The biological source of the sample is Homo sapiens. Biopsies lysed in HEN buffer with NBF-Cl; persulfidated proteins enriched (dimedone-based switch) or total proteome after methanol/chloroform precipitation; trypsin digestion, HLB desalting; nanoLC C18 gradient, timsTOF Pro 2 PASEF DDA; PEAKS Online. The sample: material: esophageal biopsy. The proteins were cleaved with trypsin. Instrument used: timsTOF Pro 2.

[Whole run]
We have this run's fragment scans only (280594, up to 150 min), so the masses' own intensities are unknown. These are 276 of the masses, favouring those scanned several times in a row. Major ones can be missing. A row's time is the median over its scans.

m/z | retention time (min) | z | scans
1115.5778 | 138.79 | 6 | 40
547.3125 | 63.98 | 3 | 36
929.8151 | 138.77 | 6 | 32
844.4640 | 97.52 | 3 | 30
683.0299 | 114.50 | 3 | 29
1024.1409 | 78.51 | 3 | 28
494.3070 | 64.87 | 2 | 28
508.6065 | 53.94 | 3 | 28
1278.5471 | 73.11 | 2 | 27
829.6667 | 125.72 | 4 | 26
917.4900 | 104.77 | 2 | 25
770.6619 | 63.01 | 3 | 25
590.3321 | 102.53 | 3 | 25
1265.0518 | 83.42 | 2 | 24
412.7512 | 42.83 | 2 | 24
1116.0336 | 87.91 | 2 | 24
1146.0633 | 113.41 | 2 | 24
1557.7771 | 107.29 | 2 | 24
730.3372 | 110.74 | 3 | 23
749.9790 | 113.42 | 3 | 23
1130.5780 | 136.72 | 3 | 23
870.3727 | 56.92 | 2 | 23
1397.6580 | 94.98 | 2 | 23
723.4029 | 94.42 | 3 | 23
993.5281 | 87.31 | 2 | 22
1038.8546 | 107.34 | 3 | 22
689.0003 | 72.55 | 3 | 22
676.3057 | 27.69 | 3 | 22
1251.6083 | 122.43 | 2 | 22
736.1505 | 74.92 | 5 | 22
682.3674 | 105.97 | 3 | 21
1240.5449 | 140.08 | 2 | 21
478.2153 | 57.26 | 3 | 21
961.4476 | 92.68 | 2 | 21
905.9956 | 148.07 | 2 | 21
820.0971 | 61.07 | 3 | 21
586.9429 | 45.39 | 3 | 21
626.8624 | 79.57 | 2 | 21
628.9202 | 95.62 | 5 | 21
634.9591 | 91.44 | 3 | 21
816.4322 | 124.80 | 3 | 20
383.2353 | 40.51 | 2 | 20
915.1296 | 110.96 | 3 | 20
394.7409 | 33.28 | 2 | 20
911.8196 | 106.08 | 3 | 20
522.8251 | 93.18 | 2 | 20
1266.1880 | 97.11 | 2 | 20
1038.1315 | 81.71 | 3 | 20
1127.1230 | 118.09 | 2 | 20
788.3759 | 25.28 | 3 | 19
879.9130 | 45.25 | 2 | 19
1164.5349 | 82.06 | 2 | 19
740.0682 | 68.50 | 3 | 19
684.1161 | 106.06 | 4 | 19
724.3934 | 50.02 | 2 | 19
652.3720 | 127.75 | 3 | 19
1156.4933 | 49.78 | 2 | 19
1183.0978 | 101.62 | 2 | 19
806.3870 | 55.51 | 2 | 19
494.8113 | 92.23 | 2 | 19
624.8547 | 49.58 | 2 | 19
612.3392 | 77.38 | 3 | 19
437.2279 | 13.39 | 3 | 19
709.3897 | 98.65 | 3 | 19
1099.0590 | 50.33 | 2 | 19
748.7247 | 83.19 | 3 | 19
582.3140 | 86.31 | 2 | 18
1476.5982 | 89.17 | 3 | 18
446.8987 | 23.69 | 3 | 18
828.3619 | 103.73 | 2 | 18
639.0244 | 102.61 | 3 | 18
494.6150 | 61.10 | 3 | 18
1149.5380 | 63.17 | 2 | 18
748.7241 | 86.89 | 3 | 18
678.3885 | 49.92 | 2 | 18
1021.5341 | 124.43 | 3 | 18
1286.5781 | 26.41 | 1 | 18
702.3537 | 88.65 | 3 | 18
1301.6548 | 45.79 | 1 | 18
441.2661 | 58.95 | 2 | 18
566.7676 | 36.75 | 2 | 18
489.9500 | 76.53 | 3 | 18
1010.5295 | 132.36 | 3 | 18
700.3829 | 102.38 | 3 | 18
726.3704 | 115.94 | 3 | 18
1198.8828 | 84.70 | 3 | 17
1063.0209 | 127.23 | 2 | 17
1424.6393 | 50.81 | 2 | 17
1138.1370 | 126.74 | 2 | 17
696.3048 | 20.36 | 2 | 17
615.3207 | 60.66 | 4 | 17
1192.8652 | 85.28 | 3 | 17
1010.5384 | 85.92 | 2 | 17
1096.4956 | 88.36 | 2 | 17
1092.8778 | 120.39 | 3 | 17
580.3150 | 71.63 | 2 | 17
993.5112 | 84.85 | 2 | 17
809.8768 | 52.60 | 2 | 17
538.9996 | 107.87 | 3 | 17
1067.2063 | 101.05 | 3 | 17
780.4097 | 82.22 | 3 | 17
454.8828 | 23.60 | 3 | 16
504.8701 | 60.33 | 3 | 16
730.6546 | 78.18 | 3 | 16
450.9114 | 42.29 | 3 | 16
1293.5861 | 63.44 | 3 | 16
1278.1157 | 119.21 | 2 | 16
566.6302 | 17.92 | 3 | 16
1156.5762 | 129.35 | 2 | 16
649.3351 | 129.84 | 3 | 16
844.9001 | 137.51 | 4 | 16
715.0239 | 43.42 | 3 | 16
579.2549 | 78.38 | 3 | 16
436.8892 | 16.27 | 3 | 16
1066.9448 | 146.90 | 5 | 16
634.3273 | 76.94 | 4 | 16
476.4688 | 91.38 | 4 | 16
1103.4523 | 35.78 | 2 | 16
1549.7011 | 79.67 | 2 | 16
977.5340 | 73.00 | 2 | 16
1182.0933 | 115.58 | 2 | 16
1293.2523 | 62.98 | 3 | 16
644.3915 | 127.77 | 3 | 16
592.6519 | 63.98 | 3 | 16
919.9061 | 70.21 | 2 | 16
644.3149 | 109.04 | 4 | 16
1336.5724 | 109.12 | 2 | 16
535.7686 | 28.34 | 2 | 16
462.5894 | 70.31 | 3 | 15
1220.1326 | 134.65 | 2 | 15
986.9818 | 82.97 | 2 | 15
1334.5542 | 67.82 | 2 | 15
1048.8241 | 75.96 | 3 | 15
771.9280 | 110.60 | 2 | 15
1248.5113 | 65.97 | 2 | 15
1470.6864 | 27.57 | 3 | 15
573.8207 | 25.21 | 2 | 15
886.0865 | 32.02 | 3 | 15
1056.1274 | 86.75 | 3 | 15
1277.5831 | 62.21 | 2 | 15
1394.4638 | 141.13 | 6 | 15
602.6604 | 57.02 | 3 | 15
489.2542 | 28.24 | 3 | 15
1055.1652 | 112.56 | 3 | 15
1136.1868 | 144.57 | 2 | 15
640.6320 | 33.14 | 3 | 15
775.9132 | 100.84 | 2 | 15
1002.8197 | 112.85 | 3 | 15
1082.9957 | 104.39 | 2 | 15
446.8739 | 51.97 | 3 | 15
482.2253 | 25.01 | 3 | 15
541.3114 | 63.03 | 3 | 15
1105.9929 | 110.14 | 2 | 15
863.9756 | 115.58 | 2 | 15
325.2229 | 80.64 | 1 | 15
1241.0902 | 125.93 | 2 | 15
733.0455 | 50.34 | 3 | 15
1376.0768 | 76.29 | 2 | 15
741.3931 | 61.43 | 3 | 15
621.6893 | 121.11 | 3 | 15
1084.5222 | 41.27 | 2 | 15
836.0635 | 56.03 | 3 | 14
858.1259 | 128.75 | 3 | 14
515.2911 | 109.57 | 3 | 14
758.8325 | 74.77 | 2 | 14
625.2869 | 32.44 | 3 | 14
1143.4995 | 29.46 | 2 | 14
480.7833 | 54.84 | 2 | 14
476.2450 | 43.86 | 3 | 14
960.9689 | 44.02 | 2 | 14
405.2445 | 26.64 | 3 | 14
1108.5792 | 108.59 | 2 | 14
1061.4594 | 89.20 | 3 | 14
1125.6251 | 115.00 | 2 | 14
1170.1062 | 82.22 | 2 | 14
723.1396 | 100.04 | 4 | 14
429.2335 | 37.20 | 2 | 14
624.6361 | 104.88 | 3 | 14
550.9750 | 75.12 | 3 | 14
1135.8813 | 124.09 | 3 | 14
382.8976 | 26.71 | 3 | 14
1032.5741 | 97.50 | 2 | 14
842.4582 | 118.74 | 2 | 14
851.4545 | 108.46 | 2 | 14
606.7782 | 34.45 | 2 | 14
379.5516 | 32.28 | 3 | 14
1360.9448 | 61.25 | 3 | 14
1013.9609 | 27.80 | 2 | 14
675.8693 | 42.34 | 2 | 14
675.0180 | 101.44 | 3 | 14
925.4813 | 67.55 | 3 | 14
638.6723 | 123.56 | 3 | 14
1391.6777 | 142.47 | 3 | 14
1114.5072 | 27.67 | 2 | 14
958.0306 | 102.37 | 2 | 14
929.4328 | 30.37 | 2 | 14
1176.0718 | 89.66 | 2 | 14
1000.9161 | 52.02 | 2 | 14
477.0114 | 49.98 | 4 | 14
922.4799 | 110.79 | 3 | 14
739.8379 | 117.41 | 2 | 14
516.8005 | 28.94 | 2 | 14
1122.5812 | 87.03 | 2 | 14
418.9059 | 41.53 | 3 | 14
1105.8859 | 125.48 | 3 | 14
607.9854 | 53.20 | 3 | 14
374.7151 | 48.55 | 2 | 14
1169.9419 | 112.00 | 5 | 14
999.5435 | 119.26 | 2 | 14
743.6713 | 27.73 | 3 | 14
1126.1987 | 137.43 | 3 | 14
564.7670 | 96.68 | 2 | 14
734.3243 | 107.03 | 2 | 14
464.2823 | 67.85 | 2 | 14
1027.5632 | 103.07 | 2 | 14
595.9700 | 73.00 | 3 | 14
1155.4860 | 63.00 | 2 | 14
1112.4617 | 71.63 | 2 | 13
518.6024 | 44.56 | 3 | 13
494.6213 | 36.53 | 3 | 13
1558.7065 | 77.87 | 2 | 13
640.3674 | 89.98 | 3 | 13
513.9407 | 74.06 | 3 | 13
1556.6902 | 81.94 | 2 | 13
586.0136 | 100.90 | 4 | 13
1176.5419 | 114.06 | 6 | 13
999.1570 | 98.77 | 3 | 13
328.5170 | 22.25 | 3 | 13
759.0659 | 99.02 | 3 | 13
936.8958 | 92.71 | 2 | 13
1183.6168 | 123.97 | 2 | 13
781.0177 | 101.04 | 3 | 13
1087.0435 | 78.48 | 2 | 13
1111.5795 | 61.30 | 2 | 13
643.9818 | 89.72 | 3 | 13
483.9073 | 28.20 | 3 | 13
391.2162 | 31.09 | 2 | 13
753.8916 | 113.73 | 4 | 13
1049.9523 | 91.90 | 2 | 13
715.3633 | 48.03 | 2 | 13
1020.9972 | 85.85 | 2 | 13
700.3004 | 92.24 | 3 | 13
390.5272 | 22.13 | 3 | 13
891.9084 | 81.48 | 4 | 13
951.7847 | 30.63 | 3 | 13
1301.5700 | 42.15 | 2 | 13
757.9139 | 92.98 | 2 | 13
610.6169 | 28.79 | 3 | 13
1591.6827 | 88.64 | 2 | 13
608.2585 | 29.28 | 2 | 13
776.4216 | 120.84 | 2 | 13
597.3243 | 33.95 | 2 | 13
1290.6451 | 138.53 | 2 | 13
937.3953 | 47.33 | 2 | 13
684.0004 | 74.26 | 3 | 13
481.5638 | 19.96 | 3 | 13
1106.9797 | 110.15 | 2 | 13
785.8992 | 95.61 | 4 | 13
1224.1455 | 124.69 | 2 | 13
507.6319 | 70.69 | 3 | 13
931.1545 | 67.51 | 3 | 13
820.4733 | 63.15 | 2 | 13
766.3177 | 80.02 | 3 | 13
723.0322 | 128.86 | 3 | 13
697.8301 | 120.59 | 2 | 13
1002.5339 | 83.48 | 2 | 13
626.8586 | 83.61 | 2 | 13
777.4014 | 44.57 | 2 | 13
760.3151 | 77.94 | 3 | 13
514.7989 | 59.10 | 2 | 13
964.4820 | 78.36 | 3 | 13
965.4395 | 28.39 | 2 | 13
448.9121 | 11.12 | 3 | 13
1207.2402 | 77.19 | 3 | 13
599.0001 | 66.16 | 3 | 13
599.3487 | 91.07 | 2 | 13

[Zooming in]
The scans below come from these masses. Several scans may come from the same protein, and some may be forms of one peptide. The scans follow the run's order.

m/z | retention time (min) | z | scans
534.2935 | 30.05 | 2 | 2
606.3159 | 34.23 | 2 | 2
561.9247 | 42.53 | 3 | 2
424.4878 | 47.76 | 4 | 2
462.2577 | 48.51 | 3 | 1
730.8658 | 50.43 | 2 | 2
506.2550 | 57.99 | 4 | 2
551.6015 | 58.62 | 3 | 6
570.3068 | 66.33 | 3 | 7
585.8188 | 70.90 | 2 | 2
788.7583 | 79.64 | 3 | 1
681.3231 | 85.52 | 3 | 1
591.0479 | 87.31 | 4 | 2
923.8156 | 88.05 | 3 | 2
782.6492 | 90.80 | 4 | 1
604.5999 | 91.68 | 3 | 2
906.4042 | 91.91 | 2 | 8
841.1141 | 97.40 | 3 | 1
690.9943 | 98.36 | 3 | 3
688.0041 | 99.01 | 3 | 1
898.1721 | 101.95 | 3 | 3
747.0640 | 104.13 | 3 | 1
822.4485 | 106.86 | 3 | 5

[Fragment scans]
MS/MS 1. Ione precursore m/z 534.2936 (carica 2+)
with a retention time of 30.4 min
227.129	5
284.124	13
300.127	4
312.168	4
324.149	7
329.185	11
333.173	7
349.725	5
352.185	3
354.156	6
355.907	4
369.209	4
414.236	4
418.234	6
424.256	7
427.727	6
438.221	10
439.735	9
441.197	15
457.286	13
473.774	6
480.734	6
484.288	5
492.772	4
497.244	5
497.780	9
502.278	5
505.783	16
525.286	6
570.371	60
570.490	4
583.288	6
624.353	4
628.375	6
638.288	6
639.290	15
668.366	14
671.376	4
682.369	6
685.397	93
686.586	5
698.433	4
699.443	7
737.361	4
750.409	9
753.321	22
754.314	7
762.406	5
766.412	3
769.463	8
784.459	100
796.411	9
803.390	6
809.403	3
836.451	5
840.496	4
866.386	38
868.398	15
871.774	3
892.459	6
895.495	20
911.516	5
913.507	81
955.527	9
First choice: GPEVDLKGPR
Confidence in the match: confident
Annotated peaks:
284.124	b(3)
312.168	y(3)-NH3
414.236	int. DLKG
441.197	int. PEVD
457.286	y(4)
505.783	y(9)^2
525.286	prec-H2O^2
570.371	y(5)
668.366	y(6)-NH3
685.397	y(6)
784.459	y(7)
796.411	b(8)
895.495	y(8)-H2O
913.507	y(8)

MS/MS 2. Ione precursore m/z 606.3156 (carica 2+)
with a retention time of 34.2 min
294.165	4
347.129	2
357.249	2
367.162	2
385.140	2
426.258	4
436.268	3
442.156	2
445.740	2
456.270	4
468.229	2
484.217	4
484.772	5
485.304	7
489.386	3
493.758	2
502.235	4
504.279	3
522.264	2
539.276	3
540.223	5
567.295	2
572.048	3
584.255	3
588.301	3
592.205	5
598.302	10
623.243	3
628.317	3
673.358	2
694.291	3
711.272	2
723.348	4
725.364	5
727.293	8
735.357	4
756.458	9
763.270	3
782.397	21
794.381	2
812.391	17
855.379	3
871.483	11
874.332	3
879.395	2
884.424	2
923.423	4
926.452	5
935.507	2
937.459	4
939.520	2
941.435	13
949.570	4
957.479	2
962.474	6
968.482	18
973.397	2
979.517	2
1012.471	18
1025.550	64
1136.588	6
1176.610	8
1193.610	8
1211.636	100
First choice: GEGPDGDVKLPK
Confidence in the match: confident
Annotated peaks:
357.249	y(3)
484.772	y(9)^2
504.279	y(10)-H2O^2
727.293	b(8)
756.458	y(7)
855.379	b(9)
871.483	y(8)
1025.550	y(10)
1136.588	y(11)-H2O
Probably co-isolated: AEAESWYQTK, charge 2, m/z 606.78; its peaks: y(4) 539.276, y(6) 812.391, y(7) 941.435, y(8) 1012.471

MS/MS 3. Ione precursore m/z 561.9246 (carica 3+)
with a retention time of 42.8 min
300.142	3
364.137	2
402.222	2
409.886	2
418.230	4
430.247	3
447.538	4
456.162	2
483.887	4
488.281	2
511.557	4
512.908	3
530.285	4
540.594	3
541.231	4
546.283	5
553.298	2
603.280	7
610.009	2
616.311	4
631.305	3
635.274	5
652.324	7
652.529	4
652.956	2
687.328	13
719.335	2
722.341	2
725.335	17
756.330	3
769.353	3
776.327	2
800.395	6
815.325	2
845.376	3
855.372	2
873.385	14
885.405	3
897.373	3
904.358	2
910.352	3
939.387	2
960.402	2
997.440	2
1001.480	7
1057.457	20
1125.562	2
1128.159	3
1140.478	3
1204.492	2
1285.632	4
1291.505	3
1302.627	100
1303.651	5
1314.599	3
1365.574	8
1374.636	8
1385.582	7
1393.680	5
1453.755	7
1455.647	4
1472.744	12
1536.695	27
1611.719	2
First choice: FSM[Oxidation]PGFKGEGPDGDVK
Confidence in the match: probable
Annotated peaks:
418.230	y(4)
540.594	prec-CH4SO^3
616.311	int. PGFKGE
687.328	y(7)
725.335	y(14)^2
873.385	y(9)
997.440	b(9)
1001.480	y(10)
1302.627	y(13)
1536.695	y(15)

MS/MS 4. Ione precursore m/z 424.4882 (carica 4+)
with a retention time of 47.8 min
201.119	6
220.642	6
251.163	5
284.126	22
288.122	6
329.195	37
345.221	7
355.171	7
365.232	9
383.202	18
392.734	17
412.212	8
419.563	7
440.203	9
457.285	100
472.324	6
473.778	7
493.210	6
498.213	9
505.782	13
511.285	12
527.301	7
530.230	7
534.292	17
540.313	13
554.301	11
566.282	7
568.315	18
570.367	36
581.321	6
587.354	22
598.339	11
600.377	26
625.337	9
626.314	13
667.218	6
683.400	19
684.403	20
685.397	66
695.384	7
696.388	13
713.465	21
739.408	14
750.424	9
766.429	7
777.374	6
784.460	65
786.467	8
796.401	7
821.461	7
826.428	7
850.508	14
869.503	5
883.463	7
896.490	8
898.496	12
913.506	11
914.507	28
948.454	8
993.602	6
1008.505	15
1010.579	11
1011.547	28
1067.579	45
Relative to scan 1, this peptide measures about 627.35 Da heavier. The peaks in common include scan 1's y(4), y(5), y(7) and y(8).
First choice: VEGTLKGPEVDLKGPR
Confidence in the match: confident
Annotated peaks:
201.119	a(2)
329.195	y(3)
383.202	b(8)-NH3^2
392.734	y(7)^2
457.285	y(4)
505.782	b(10)^2
534.292	y(10)^2
570.367	y(5)
598.339	y(11)^2
685.397	b(7)
696.388	y(13)-H2O^2
784.460	y(7)
896.490	y(8)-NH3
913.506	y(8)
1067.579	y(10)

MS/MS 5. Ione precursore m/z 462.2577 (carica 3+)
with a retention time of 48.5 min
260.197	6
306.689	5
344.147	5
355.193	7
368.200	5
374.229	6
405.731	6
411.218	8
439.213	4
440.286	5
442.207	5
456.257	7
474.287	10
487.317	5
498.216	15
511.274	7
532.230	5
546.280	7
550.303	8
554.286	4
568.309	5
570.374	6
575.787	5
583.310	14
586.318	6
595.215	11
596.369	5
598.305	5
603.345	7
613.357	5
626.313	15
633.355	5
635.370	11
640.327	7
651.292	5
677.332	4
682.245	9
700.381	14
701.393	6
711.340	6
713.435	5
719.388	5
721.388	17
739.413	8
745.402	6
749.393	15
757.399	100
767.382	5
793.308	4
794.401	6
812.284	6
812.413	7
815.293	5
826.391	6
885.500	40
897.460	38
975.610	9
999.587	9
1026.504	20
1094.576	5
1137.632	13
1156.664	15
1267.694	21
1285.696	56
Compared with scan 4, the neutral mass is about 310.17 Da lighter. Moved by the same mass: that scan's y(5) to 260.197 (y(2) here), y(7) to 474.287 (y(4) here), y(8) to 603.345 (y(5) here), y(10) to 757.399 (y(7) here).
First choice: VEGTLKGPEVDLK
Confidence in the match: confident
Annotated peaks:
260.197	y(2)
344.147	int. EVD
456.257	prec-H2O^3
474.287	y(4)
554.286	b(11)-H2O^2
586.318	y(5)-NH3
603.345	y(5)
700.381	y(6)
739.413	y(7)-H2O
757.399	y(7)
885.500	y(8)
1156.664	y(11)
1267.694	y(12)-H2O
1285.696	y(12)

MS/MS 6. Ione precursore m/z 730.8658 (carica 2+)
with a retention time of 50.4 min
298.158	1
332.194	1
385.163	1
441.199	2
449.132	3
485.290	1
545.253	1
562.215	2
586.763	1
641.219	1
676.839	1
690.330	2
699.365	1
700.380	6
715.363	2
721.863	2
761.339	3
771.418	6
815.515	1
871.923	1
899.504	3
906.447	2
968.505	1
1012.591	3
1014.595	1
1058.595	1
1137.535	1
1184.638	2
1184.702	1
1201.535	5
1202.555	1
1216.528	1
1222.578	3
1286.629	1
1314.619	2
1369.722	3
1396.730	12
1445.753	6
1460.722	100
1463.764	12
First choice: M[Oxidation]EGDLKAPEVDIK
Confidence in the match: confident
Annotated peaks:
449.132	b(4)
562.215	b(5)
700.380	y(6)
721.863	prec-H2O^2
761.339	b(7)
771.418	y(7)
899.504	y(8)
1012.591	y(9)
1137.535	b(11)-CH4SO
1184.638	y(11)
1201.535	b(11)
1314.619	b(12)
1460.722	prec

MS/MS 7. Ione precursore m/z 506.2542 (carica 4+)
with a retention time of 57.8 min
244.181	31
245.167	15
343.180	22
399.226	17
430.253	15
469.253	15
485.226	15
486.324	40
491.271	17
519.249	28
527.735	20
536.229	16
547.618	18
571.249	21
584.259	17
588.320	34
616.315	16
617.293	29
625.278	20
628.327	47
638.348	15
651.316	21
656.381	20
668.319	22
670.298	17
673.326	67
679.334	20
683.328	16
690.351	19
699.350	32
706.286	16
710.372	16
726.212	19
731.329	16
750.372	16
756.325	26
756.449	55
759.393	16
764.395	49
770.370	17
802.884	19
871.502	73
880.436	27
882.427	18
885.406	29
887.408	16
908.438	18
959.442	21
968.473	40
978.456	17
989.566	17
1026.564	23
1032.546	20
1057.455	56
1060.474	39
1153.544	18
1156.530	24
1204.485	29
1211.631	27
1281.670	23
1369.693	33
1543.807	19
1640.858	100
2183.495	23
Compared with scan 3, this peptide measures about 338.24 Da heavier. Shifted by that mass: that scan's y(4) to 756.449 (y(7) here), y(9) to 1211.631 (y(12) here), y(13) to 1640.858 (y(16) here).
First choice: FSM[Oxidation]PGFKGEGPDGDVKLPK
Confidence in the match: probable
Annotated peaks:
527.735	b(10)^2
547.618	y(16)^3
756.449	y(7)
871.502	y(8)
1211.631	y(12)
1543.807	y(15)
1640.858	y(16)

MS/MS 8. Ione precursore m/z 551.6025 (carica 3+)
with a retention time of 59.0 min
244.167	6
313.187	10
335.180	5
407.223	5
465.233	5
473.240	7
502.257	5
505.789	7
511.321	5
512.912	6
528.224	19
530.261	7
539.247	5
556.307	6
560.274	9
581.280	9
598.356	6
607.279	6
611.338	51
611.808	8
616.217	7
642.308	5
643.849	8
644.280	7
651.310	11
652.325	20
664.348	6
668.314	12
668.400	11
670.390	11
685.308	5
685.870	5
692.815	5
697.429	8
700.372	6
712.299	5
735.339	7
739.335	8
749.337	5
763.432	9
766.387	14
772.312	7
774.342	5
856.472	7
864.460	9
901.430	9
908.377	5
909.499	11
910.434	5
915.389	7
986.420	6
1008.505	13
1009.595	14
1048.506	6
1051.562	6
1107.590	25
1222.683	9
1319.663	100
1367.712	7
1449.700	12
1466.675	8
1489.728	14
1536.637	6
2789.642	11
First choice: VSM[Oxidation]PDVELNLKS[Phospho]PK
Confidence in the match: confident
Annotated peaks:
244.167	y(2)
313.187	y(3)-H3PO4
611.338	y(11)-H3PO4^2
611.808	y(10)^2
668.400	y(6)-H3PO4
766.387	y(6)
774.342	b(7)
1008.505	y(8)
1009.595	y(9)-H3PO4
1107.590	y(9)
1319.663	y(11)
1466.675	y(12)
1489.728	y(13)-CH4SO

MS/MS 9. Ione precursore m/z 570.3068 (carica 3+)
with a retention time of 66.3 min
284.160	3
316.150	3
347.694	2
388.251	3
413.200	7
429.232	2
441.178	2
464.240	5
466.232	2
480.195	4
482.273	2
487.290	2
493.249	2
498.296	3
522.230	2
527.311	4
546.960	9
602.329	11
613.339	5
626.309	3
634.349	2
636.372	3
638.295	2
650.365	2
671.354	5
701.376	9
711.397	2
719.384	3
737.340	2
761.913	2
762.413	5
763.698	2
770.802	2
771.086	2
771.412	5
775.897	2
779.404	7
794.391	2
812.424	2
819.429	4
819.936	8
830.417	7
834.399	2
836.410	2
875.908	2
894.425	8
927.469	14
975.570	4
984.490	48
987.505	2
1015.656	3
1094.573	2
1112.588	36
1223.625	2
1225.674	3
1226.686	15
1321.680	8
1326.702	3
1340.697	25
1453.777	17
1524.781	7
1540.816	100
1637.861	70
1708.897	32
First choice: APSLDIKGPEVDVSGPK
Confidence in the match: confident
Annotated peaks:
284.160	y(3)-NH3
316.150	int. SLD
413.200	int. PSLD
429.232	int. SLDI
464.240	y(9)^2
466.232	b(5)-H2O
487.290	y(5)
613.339	y(12)^2
701.376	y(7)
761.913	y(15)-H2O^2
819.429	y(16)^2
830.417	y(8)
927.469	y(9)
984.490	y(10)
1094.573	y(11)-H2O
1112.588	y(11)
1225.674	y(12)
1321.680	b(13)
1340.697	y(13)
1453.777	y(14)
1540.816	y(15)
1637.861	y(16)
1708.897	prec

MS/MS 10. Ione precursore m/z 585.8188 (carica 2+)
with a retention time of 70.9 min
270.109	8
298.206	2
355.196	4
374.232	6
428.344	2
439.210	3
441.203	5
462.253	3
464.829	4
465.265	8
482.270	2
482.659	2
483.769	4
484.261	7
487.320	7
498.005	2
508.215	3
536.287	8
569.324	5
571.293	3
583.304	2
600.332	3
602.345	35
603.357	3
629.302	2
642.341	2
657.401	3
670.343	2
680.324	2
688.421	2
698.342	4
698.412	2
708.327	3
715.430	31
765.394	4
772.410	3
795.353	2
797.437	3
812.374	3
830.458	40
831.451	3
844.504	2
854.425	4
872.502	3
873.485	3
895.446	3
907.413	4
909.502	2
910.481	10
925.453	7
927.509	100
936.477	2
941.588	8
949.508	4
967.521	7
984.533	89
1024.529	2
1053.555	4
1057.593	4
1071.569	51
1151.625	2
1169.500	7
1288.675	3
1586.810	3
First choice: VSGPDLDLNLK
Confidence in the match: confident
Annotated peaks:
270.109	int. GPD
483.769	y(9)-H2O^2
484.261	y(9)-NH3^2
487.320	y(4)
536.287	y(10)^2
602.345	y(5)
698.412	y(6)-NH3
715.430	y(6)
830.458	y(7)
909.502	y(8)-H2O
910.481	y(8)-NH3
927.509	y(8)
967.521	y(9)-NH3
984.533	y(9)
1024.529	b(10)
1053.555	y(10)-H2O
1071.569	y(10)

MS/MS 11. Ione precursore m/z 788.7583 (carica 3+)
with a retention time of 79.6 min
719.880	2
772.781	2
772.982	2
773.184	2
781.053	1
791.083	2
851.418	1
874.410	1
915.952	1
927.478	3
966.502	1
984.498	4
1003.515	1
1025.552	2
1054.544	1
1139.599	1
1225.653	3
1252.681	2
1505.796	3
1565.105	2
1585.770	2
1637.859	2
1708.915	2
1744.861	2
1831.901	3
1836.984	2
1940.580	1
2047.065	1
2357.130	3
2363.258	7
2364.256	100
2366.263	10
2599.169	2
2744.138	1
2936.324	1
Relative to scan 9, the neutral mass is about 655.35 Da heavier. Shared peaks include that scan's y(9), y(10) and y(16).
First choice: LEGDIKAPSLDIKGPEVDVSGPK
Confidence in the match: probable
Annotated peaks:
927.478	y(9)
966.502	y(10)-H2O
984.498	y(10)
1139.599	b(11)
1252.681	b(12)
1637.859	y(16)
1708.915	y(17)
1836.984	y(18)
2047.065	b(20)-NH3
2364.256	prec

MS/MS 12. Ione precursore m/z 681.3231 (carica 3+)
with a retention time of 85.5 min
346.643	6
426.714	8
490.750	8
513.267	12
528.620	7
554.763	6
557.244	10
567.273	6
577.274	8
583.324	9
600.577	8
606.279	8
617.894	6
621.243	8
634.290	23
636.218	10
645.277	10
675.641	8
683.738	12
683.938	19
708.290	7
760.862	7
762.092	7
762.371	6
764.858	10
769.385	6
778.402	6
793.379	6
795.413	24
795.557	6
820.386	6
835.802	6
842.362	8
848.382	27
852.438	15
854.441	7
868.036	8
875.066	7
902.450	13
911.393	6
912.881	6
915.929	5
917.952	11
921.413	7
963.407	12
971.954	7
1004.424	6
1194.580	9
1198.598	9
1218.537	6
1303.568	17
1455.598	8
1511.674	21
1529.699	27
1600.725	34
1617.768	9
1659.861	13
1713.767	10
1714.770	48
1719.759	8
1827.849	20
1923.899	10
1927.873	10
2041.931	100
First choice: VDINAPDVDVQGPDWHLK with an aluminium ion in place of three protons (+23.958 Da) (unlocalised)
Confidence in the match: probable
Annotated peaks:
426.714	y(7)^2
490.750	y(8)^2
513.267	b(5)
583.324	y(4)
675.641	prec-NH3^3
778.402	y(6)-NH3
795.413	y(6)
848.382	b(8)
852.438	y(7)
963.407	b(9)
971.954	y(17)^2
1194.580	y(10)
1511.674	y(13)-H2O
1529.699	y(13)
1600.725	y(14)
1714.770	y(15)
1827.849	y(16)

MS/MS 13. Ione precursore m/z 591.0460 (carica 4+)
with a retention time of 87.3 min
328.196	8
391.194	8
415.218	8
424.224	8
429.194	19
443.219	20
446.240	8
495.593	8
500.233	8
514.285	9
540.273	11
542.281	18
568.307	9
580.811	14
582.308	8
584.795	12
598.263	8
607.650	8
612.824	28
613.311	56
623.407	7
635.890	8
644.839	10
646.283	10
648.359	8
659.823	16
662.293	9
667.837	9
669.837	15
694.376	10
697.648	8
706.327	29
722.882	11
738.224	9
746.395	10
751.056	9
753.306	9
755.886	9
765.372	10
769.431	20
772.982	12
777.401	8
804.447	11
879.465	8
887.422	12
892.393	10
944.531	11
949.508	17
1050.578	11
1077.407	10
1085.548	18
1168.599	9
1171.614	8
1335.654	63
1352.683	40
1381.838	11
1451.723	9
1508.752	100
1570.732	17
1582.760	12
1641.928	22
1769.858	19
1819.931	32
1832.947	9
First choice: VDIDVPDVGVQGPDWHLKM[Oxidation]PK
Confidence in the match: possible
Annotated peaks:
391.194	y(3)
415.218	a(4)
443.219	b(4)
514.285	a(5)
542.281	b(5)
580.811	y(10)-CH4SO^2
612.824	y(10)^2
667.837	y(11)-H2O^2
769.431	y(6)
777.401	int. PDWHLK
1335.654	y(11)-NH3
1352.683	y(11)
1451.723	y(12)
1508.752	y(13)
1819.931	y(16)

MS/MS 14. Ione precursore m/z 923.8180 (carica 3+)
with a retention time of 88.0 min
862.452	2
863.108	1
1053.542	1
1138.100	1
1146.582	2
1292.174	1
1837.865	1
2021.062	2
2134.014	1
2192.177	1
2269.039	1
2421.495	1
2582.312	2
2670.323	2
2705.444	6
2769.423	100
First choice: VSGPDLDLNLKGPSLKGDLDASVPSM[Oxidation]K
Confidence in the match: possible
Annotated peaks:
1053.542	b(21)^2
1138.100	b(23)-NH3^2
1292.174	y(25)^2
2670.323	y(26)
2769.423	prec

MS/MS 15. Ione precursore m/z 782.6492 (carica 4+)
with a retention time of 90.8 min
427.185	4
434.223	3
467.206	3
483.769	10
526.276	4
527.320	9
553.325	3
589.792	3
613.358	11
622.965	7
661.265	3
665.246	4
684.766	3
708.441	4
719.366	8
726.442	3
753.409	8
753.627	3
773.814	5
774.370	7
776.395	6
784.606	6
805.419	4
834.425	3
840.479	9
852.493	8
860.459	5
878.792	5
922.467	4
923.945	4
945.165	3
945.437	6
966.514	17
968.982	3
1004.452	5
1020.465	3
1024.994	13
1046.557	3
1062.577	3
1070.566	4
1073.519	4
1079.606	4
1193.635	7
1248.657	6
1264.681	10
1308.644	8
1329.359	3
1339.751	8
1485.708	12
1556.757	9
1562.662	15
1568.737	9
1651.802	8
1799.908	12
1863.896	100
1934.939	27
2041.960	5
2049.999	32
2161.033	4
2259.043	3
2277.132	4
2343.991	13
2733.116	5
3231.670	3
First choice: VDIKAPEVNLNAPDVDVHGPDWNLKM[Oxidation]PK
Confidence in the match: probable
Annotated peaks:
483.769	b(9)^2
527.320	b(5)
719.366	y(12)^2
753.409	b(7)
852.493	b(8)
923.945	y(16)-NH3^2
966.514	b(9)
1024.994	y(18)^2
1062.577	b(10)-NH3
1079.606	b(10)
1193.635	b(11)
1264.681	b(12)
1651.802	y(14)
1799.908	y(16)-CH4SO
1863.896	y(16)
1934.939	y(17)
2259.043	y(20)-NH3

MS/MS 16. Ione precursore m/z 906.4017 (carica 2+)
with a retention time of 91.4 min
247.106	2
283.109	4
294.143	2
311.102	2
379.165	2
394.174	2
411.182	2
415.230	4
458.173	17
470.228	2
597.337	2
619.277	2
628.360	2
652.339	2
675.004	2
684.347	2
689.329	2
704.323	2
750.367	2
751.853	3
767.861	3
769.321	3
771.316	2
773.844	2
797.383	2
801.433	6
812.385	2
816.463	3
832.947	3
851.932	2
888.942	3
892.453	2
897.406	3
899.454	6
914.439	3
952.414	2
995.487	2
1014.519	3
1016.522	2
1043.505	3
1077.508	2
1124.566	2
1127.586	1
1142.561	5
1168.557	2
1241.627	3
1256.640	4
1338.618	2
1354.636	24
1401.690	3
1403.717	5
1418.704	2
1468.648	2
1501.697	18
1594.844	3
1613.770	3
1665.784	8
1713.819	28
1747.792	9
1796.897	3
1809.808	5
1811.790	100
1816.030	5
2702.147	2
First choice: M[Oxidation]YFPDVEFDIKS[Phospho]PK
Confidence in the match: possible
Annotated peaks:
247.106	b(2)-CH4SO
283.109	a(2)
311.102	b(2)
394.174	b(3)-CH4SO
458.173	b(3)
652.339	y(5)
769.321	b(6)
816.463	y(7)-H3PO4
897.406	prec-H2O^2
914.439	y(7)
1142.561	y(9)
1256.640	y(11)-H3PO4
1354.636	y(11)
1403.717	y(12)-H3PO4
1501.697	y(12)
1811.790	prec

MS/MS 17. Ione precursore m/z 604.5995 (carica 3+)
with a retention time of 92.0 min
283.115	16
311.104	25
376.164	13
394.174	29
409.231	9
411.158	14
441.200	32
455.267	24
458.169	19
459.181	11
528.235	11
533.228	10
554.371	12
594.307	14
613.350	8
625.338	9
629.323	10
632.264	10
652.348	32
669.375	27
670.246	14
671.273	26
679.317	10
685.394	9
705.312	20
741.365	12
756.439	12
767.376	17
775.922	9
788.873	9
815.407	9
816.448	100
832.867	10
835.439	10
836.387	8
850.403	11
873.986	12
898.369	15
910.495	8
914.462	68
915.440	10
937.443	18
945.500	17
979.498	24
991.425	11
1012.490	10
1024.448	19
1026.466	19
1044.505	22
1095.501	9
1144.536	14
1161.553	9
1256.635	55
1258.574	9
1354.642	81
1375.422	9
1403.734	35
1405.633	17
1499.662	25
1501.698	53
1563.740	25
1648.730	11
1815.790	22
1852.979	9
First choice: M[Oxidation]YFPDVEFDIKS[Phospho]PK
Confidence in the match: probable
Annotated peaks:
283.115	a(2)
311.104	b(2)
394.174	b(3)-CH4SO
411.158	y(3)
441.200	int. PDVE
458.169	b(3)
554.371	y(5)-H3PO4
652.348	y(5)
670.246	b(5)
767.376	y(6)
816.448	y(7)-H3PO4
898.369	b(7)
945.500	y(8)-H3PO4
1026.466	y(8)-NH3
1256.635	y(11)-H3PO4
1354.642	y(11)
1403.734	y(12)-H3PO4
1501.698	y(12)

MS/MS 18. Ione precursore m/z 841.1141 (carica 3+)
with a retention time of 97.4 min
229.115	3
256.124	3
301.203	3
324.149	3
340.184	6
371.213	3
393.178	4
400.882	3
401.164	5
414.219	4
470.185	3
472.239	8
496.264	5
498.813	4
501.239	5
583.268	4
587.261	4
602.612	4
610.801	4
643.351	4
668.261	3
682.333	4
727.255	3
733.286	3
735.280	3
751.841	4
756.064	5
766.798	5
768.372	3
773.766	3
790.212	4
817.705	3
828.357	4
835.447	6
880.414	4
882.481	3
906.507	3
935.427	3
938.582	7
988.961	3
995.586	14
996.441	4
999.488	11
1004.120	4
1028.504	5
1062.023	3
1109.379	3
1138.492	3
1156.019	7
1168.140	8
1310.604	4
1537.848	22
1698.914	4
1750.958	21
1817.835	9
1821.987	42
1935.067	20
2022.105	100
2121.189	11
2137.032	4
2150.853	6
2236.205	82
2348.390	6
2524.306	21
First choice: GEVDVSLANVEGDLKGPALDIKGPK
Confidence in the match: probable
Annotated peaks:
229.115	int. EV
401.164	b(4)
587.261	b(6)
682.333	b(7)-H2O
835.447	prec-NH3^3
995.586	y(10)
1168.140	y(23)^2
1537.848	y(15)
1750.958	y(17)
1821.987	y(18)
1935.067	y(19)
2022.105	y(20)
2121.189	y(21)
2236.205	y(22)

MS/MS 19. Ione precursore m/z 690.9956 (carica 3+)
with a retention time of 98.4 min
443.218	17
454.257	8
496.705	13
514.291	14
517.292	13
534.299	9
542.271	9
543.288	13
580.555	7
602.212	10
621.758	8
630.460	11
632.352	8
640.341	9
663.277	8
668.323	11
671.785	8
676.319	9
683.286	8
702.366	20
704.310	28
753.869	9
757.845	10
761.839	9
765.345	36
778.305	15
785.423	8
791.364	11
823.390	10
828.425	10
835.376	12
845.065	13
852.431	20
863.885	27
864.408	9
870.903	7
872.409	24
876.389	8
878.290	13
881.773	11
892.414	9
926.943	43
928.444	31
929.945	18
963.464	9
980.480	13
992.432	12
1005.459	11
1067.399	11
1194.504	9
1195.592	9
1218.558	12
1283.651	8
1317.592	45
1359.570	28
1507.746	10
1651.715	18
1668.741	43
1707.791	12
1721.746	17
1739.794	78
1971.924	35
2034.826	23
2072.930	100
First choice: VDIDVPDVDVQGPDWHLK + an aluminium ion in place of three protons (+23.958 Da) (site open)
Confidence in the match: probable
Annotated peaks:
443.218	b(4)
765.345	y(13)^2
852.431	y(7)
863.885	y(15)-NH3^2
872.409	y(15)^2
963.464	y(8)-NH3
980.480	y(8)
992.432	b(9)
1218.558	y(10)
1317.592	y(11)
1971.924	y(17)

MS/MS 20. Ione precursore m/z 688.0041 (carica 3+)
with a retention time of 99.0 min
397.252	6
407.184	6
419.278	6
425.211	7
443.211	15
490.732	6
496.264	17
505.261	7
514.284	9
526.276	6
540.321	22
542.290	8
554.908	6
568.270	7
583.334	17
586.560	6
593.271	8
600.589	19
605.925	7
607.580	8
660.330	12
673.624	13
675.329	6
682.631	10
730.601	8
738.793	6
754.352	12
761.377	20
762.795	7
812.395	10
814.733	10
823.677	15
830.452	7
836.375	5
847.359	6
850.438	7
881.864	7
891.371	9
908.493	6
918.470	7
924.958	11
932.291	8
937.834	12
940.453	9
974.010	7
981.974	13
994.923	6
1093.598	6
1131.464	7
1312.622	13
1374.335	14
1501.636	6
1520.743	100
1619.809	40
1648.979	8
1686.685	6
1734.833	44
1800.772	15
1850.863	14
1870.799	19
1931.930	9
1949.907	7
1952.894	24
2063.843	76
First choice: VDIDVPDVNVQGP[Oxidation]DWHLK
Confidence in the match: unlikely
Other candidates: VDIDVP[Oxidation]DVNVQGPDWHLK, unlikely; VDIDVPDVNVQGPDW[Oxidation]HLK, unlikely
Same sequence; the site is what is uncertain.
Annotated peaks (best match):
397.252	y(3)
443.211	b(4)
583.334	y(4)
754.352	b(7)
981.974	y(17)^2
1520.743	y(13)
1619.809	y(14)
1734.833	y(15)

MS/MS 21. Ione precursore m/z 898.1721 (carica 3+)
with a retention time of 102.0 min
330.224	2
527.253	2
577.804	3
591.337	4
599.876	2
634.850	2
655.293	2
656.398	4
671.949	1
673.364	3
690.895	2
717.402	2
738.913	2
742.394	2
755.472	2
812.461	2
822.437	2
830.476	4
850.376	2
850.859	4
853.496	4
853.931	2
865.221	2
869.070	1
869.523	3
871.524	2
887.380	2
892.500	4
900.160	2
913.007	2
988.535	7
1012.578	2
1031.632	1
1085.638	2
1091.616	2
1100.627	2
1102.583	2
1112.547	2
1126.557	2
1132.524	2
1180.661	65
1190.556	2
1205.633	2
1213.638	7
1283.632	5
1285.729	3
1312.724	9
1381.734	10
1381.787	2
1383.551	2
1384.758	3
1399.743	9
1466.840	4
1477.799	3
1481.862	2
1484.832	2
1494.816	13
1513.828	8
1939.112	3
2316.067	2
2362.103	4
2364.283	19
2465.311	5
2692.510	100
First choice: VKTPSFGISAPQVSIPDVNVNLKGPK
Confidence in the match: probable
Annotated peaks:
656.398	y(6)
690.895	y(13)^2
717.402	b(7)
755.472	y(7)
812.461	b(8)-H2O
830.476	b(8)
869.523	y(8)
892.500	prec-NH3^3
988.535	b(10)
1180.661	y(11)
1213.638	b(12)
1312.724	b(13)
1381.734	b(14)-H2O
1399.743	b(14)
1494.816	b(15)-H2O
2364.283	y(23)
2465.311	y(24)

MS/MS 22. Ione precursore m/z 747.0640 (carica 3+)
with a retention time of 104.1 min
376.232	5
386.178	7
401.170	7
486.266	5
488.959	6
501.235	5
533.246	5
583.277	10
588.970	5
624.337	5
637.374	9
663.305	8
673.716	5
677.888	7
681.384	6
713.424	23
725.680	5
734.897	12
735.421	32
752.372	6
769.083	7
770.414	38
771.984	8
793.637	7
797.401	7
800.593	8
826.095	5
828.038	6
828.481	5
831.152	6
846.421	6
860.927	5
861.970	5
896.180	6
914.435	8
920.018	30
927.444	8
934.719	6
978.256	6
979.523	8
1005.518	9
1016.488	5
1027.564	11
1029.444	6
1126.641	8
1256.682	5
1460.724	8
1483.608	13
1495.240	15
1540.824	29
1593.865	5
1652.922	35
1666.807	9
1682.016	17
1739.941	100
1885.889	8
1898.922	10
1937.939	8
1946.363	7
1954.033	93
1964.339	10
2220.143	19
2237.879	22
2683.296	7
Against scan 18, the neutral mass is about 282.15 Da lighter. Recurring here: that scan's b(4). Shifted by that mass: scan 18's y(10) to 713.424 (y(7) here), y(19) to 1652.922 (y(16) here), y(20) to 1739.941 (y(17) here), y(22) to 1954.033 (y(19) here).
First choice: GEVDVSLANVEGDLKGPALDIK
Confidence in the match: probable
Annotated peaks:
401.170	b(4)
677.888	y(13)^2
713.424	y(7)
734.897	y(14)^2
770.414	y(15)^2
861.970	y(17)-NH3^2
920.018	y(18)^2
1126.641	y(11)
1652.922	y(16)
1739.941	y(17)
1954.033	y(19)

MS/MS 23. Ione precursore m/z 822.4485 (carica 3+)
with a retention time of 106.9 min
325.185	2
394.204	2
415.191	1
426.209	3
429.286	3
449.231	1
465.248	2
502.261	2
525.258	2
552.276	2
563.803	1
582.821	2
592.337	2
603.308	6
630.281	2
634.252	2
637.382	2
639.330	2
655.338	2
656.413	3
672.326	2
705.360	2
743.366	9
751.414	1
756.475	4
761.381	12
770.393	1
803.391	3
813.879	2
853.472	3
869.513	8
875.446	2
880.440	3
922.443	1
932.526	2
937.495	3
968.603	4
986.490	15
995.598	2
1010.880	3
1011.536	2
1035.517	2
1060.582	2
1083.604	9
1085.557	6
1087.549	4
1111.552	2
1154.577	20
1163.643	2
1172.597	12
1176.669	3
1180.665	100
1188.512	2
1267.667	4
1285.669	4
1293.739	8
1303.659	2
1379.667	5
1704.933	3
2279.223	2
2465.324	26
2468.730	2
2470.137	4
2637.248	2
Relative to scan 21, the neutral mass is about 227.17 Da lighter. Recurring here: scan 21's y(6), y(8) and y(11). Shifted by that mass: scan 21's b(8) to 603.308 (b(6) here), b(10) to 761.381 (b(8) here), b(13) to 1085.557 (b(11) here), b(14) to 1172.597 (b(12) here).
First choice: TPSFGISAPQVSIPDVNVNLKGPK
Confidence in the match: probable
Annotated peaks:
325.185	int. PQV
415.191	b(4)-H2O
429.286	y(4)
502.261	int. PSFGI
603.308	b(6)
656.413	y(6)
672.326	b(7)-H2O
743.366	b(8)-H2O
761.381	b(8)
869.513	y(8)
968.603	y(9)
986.490	b(10)
1083.604	y(10)
1085.557	b(11)
1154.577	b(12)-H2O
1163.643	y(11)-NH3
1172.597	b(12)
1180.665	y(11)
1267.667	b(13)-H2O
1285.669	b(13)
1293.739	y(12)
1704.933	y(16)
2465.324	prec

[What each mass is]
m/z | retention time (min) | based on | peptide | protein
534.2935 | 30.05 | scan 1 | GPEVDLKGPR | AHNAK
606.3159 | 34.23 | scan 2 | GEGPDGDVKLPK | AHNAK
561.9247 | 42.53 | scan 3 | FSM[Oxidation]PGFKGEGPDGDVK | AHNAK
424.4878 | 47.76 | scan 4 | VEGTLKGPEVDLKGPR | AHNAK
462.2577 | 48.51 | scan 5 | VEGTLKGPEVDLK | AHNAK
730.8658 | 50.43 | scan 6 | M[Oxidation]EGDLKAPEVDIK | AHNAK
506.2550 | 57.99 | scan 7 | FSM[Oxidation]PGFKGEGPDGDVKLPK | AHNAK
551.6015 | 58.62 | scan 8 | VSM[Oxidation]PDVELNLKS[Phospho]PK | AHNAK
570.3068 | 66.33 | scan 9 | APSLDIKGPEVDVSGPK | AHNAK
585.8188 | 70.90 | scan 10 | VSGPDLDLNLK | AHNAK
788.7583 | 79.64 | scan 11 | LEGDIKAPSLDIKGPEVDVSGPK | AHNAK
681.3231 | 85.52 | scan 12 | VDINAPDVDVQGPDWHLK and an aluminium ion in place of three protons (+23.958 Da), position not fixed by the fragments | AHNAK
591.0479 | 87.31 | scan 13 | VDIDVPDVGVQGPDWHLKM[Oxidation]PK (uncertain) | AHNAK, if the peptide is right
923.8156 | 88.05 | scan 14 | VSGPDLDLNLKGPSLKGDLDASVPSM[Oxidation]K (uncertain) | AHNAK, if the peptide is right
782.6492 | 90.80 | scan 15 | VDIKAPEVNLNAPDVDVHGPDWNLKM[Oxidation]PK | AHNAK
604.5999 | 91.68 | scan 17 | M[Oxidation]YFPDVEFDIKS[Phospho]PK | AHNAK
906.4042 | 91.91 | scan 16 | M[Oxidation]YFPDVEFDIKS[Phospho]PK (uncertain) | AHNAK, if the peptide is right
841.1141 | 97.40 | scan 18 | GEVDVSLANVEGDLKGPALDIKGPK | AHNAK
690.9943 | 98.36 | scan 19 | VDIDVPDVDVQGPDWHLK and an aluminium ion in place of three protons (+23.958 Da), position not fixed by the fragments | AHNAK
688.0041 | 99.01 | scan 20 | VDIDVPDVNVQGP[Oxidation]DWHLK (only a guess) | AHNAK, if the peptide is right
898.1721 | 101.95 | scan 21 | VKTPSFGISAPQVSIPDVNVNLKGPK | AHNAK
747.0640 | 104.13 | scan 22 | GEVDVSLANVEGDLKGPALDIK | AHNAK
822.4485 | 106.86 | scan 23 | TPSFGISAPQVSIPDVNVNLKGPK | AHNAK

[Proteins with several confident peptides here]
- Scans 1, 2, 3, 4, 5, 6, 7, 8, 9, 10, 11, 12, 15, 17, 18, 19, 21, 22 and 23: 19 peptides of Neuroblast differentiation-associated protein AHNAK (AHNAK, Q09666). These scans cover residues 2646-2664, 3132-3149, 3235-3259, 3318-3340, 3415-3428, 3449-3476, 4026-4038, 4170-4187, 4874-4889, 5088-5101, 5182-5207 and 5297-5307 of its 5890 residues. Scans 13, 14, 16 and 20 may belong here too.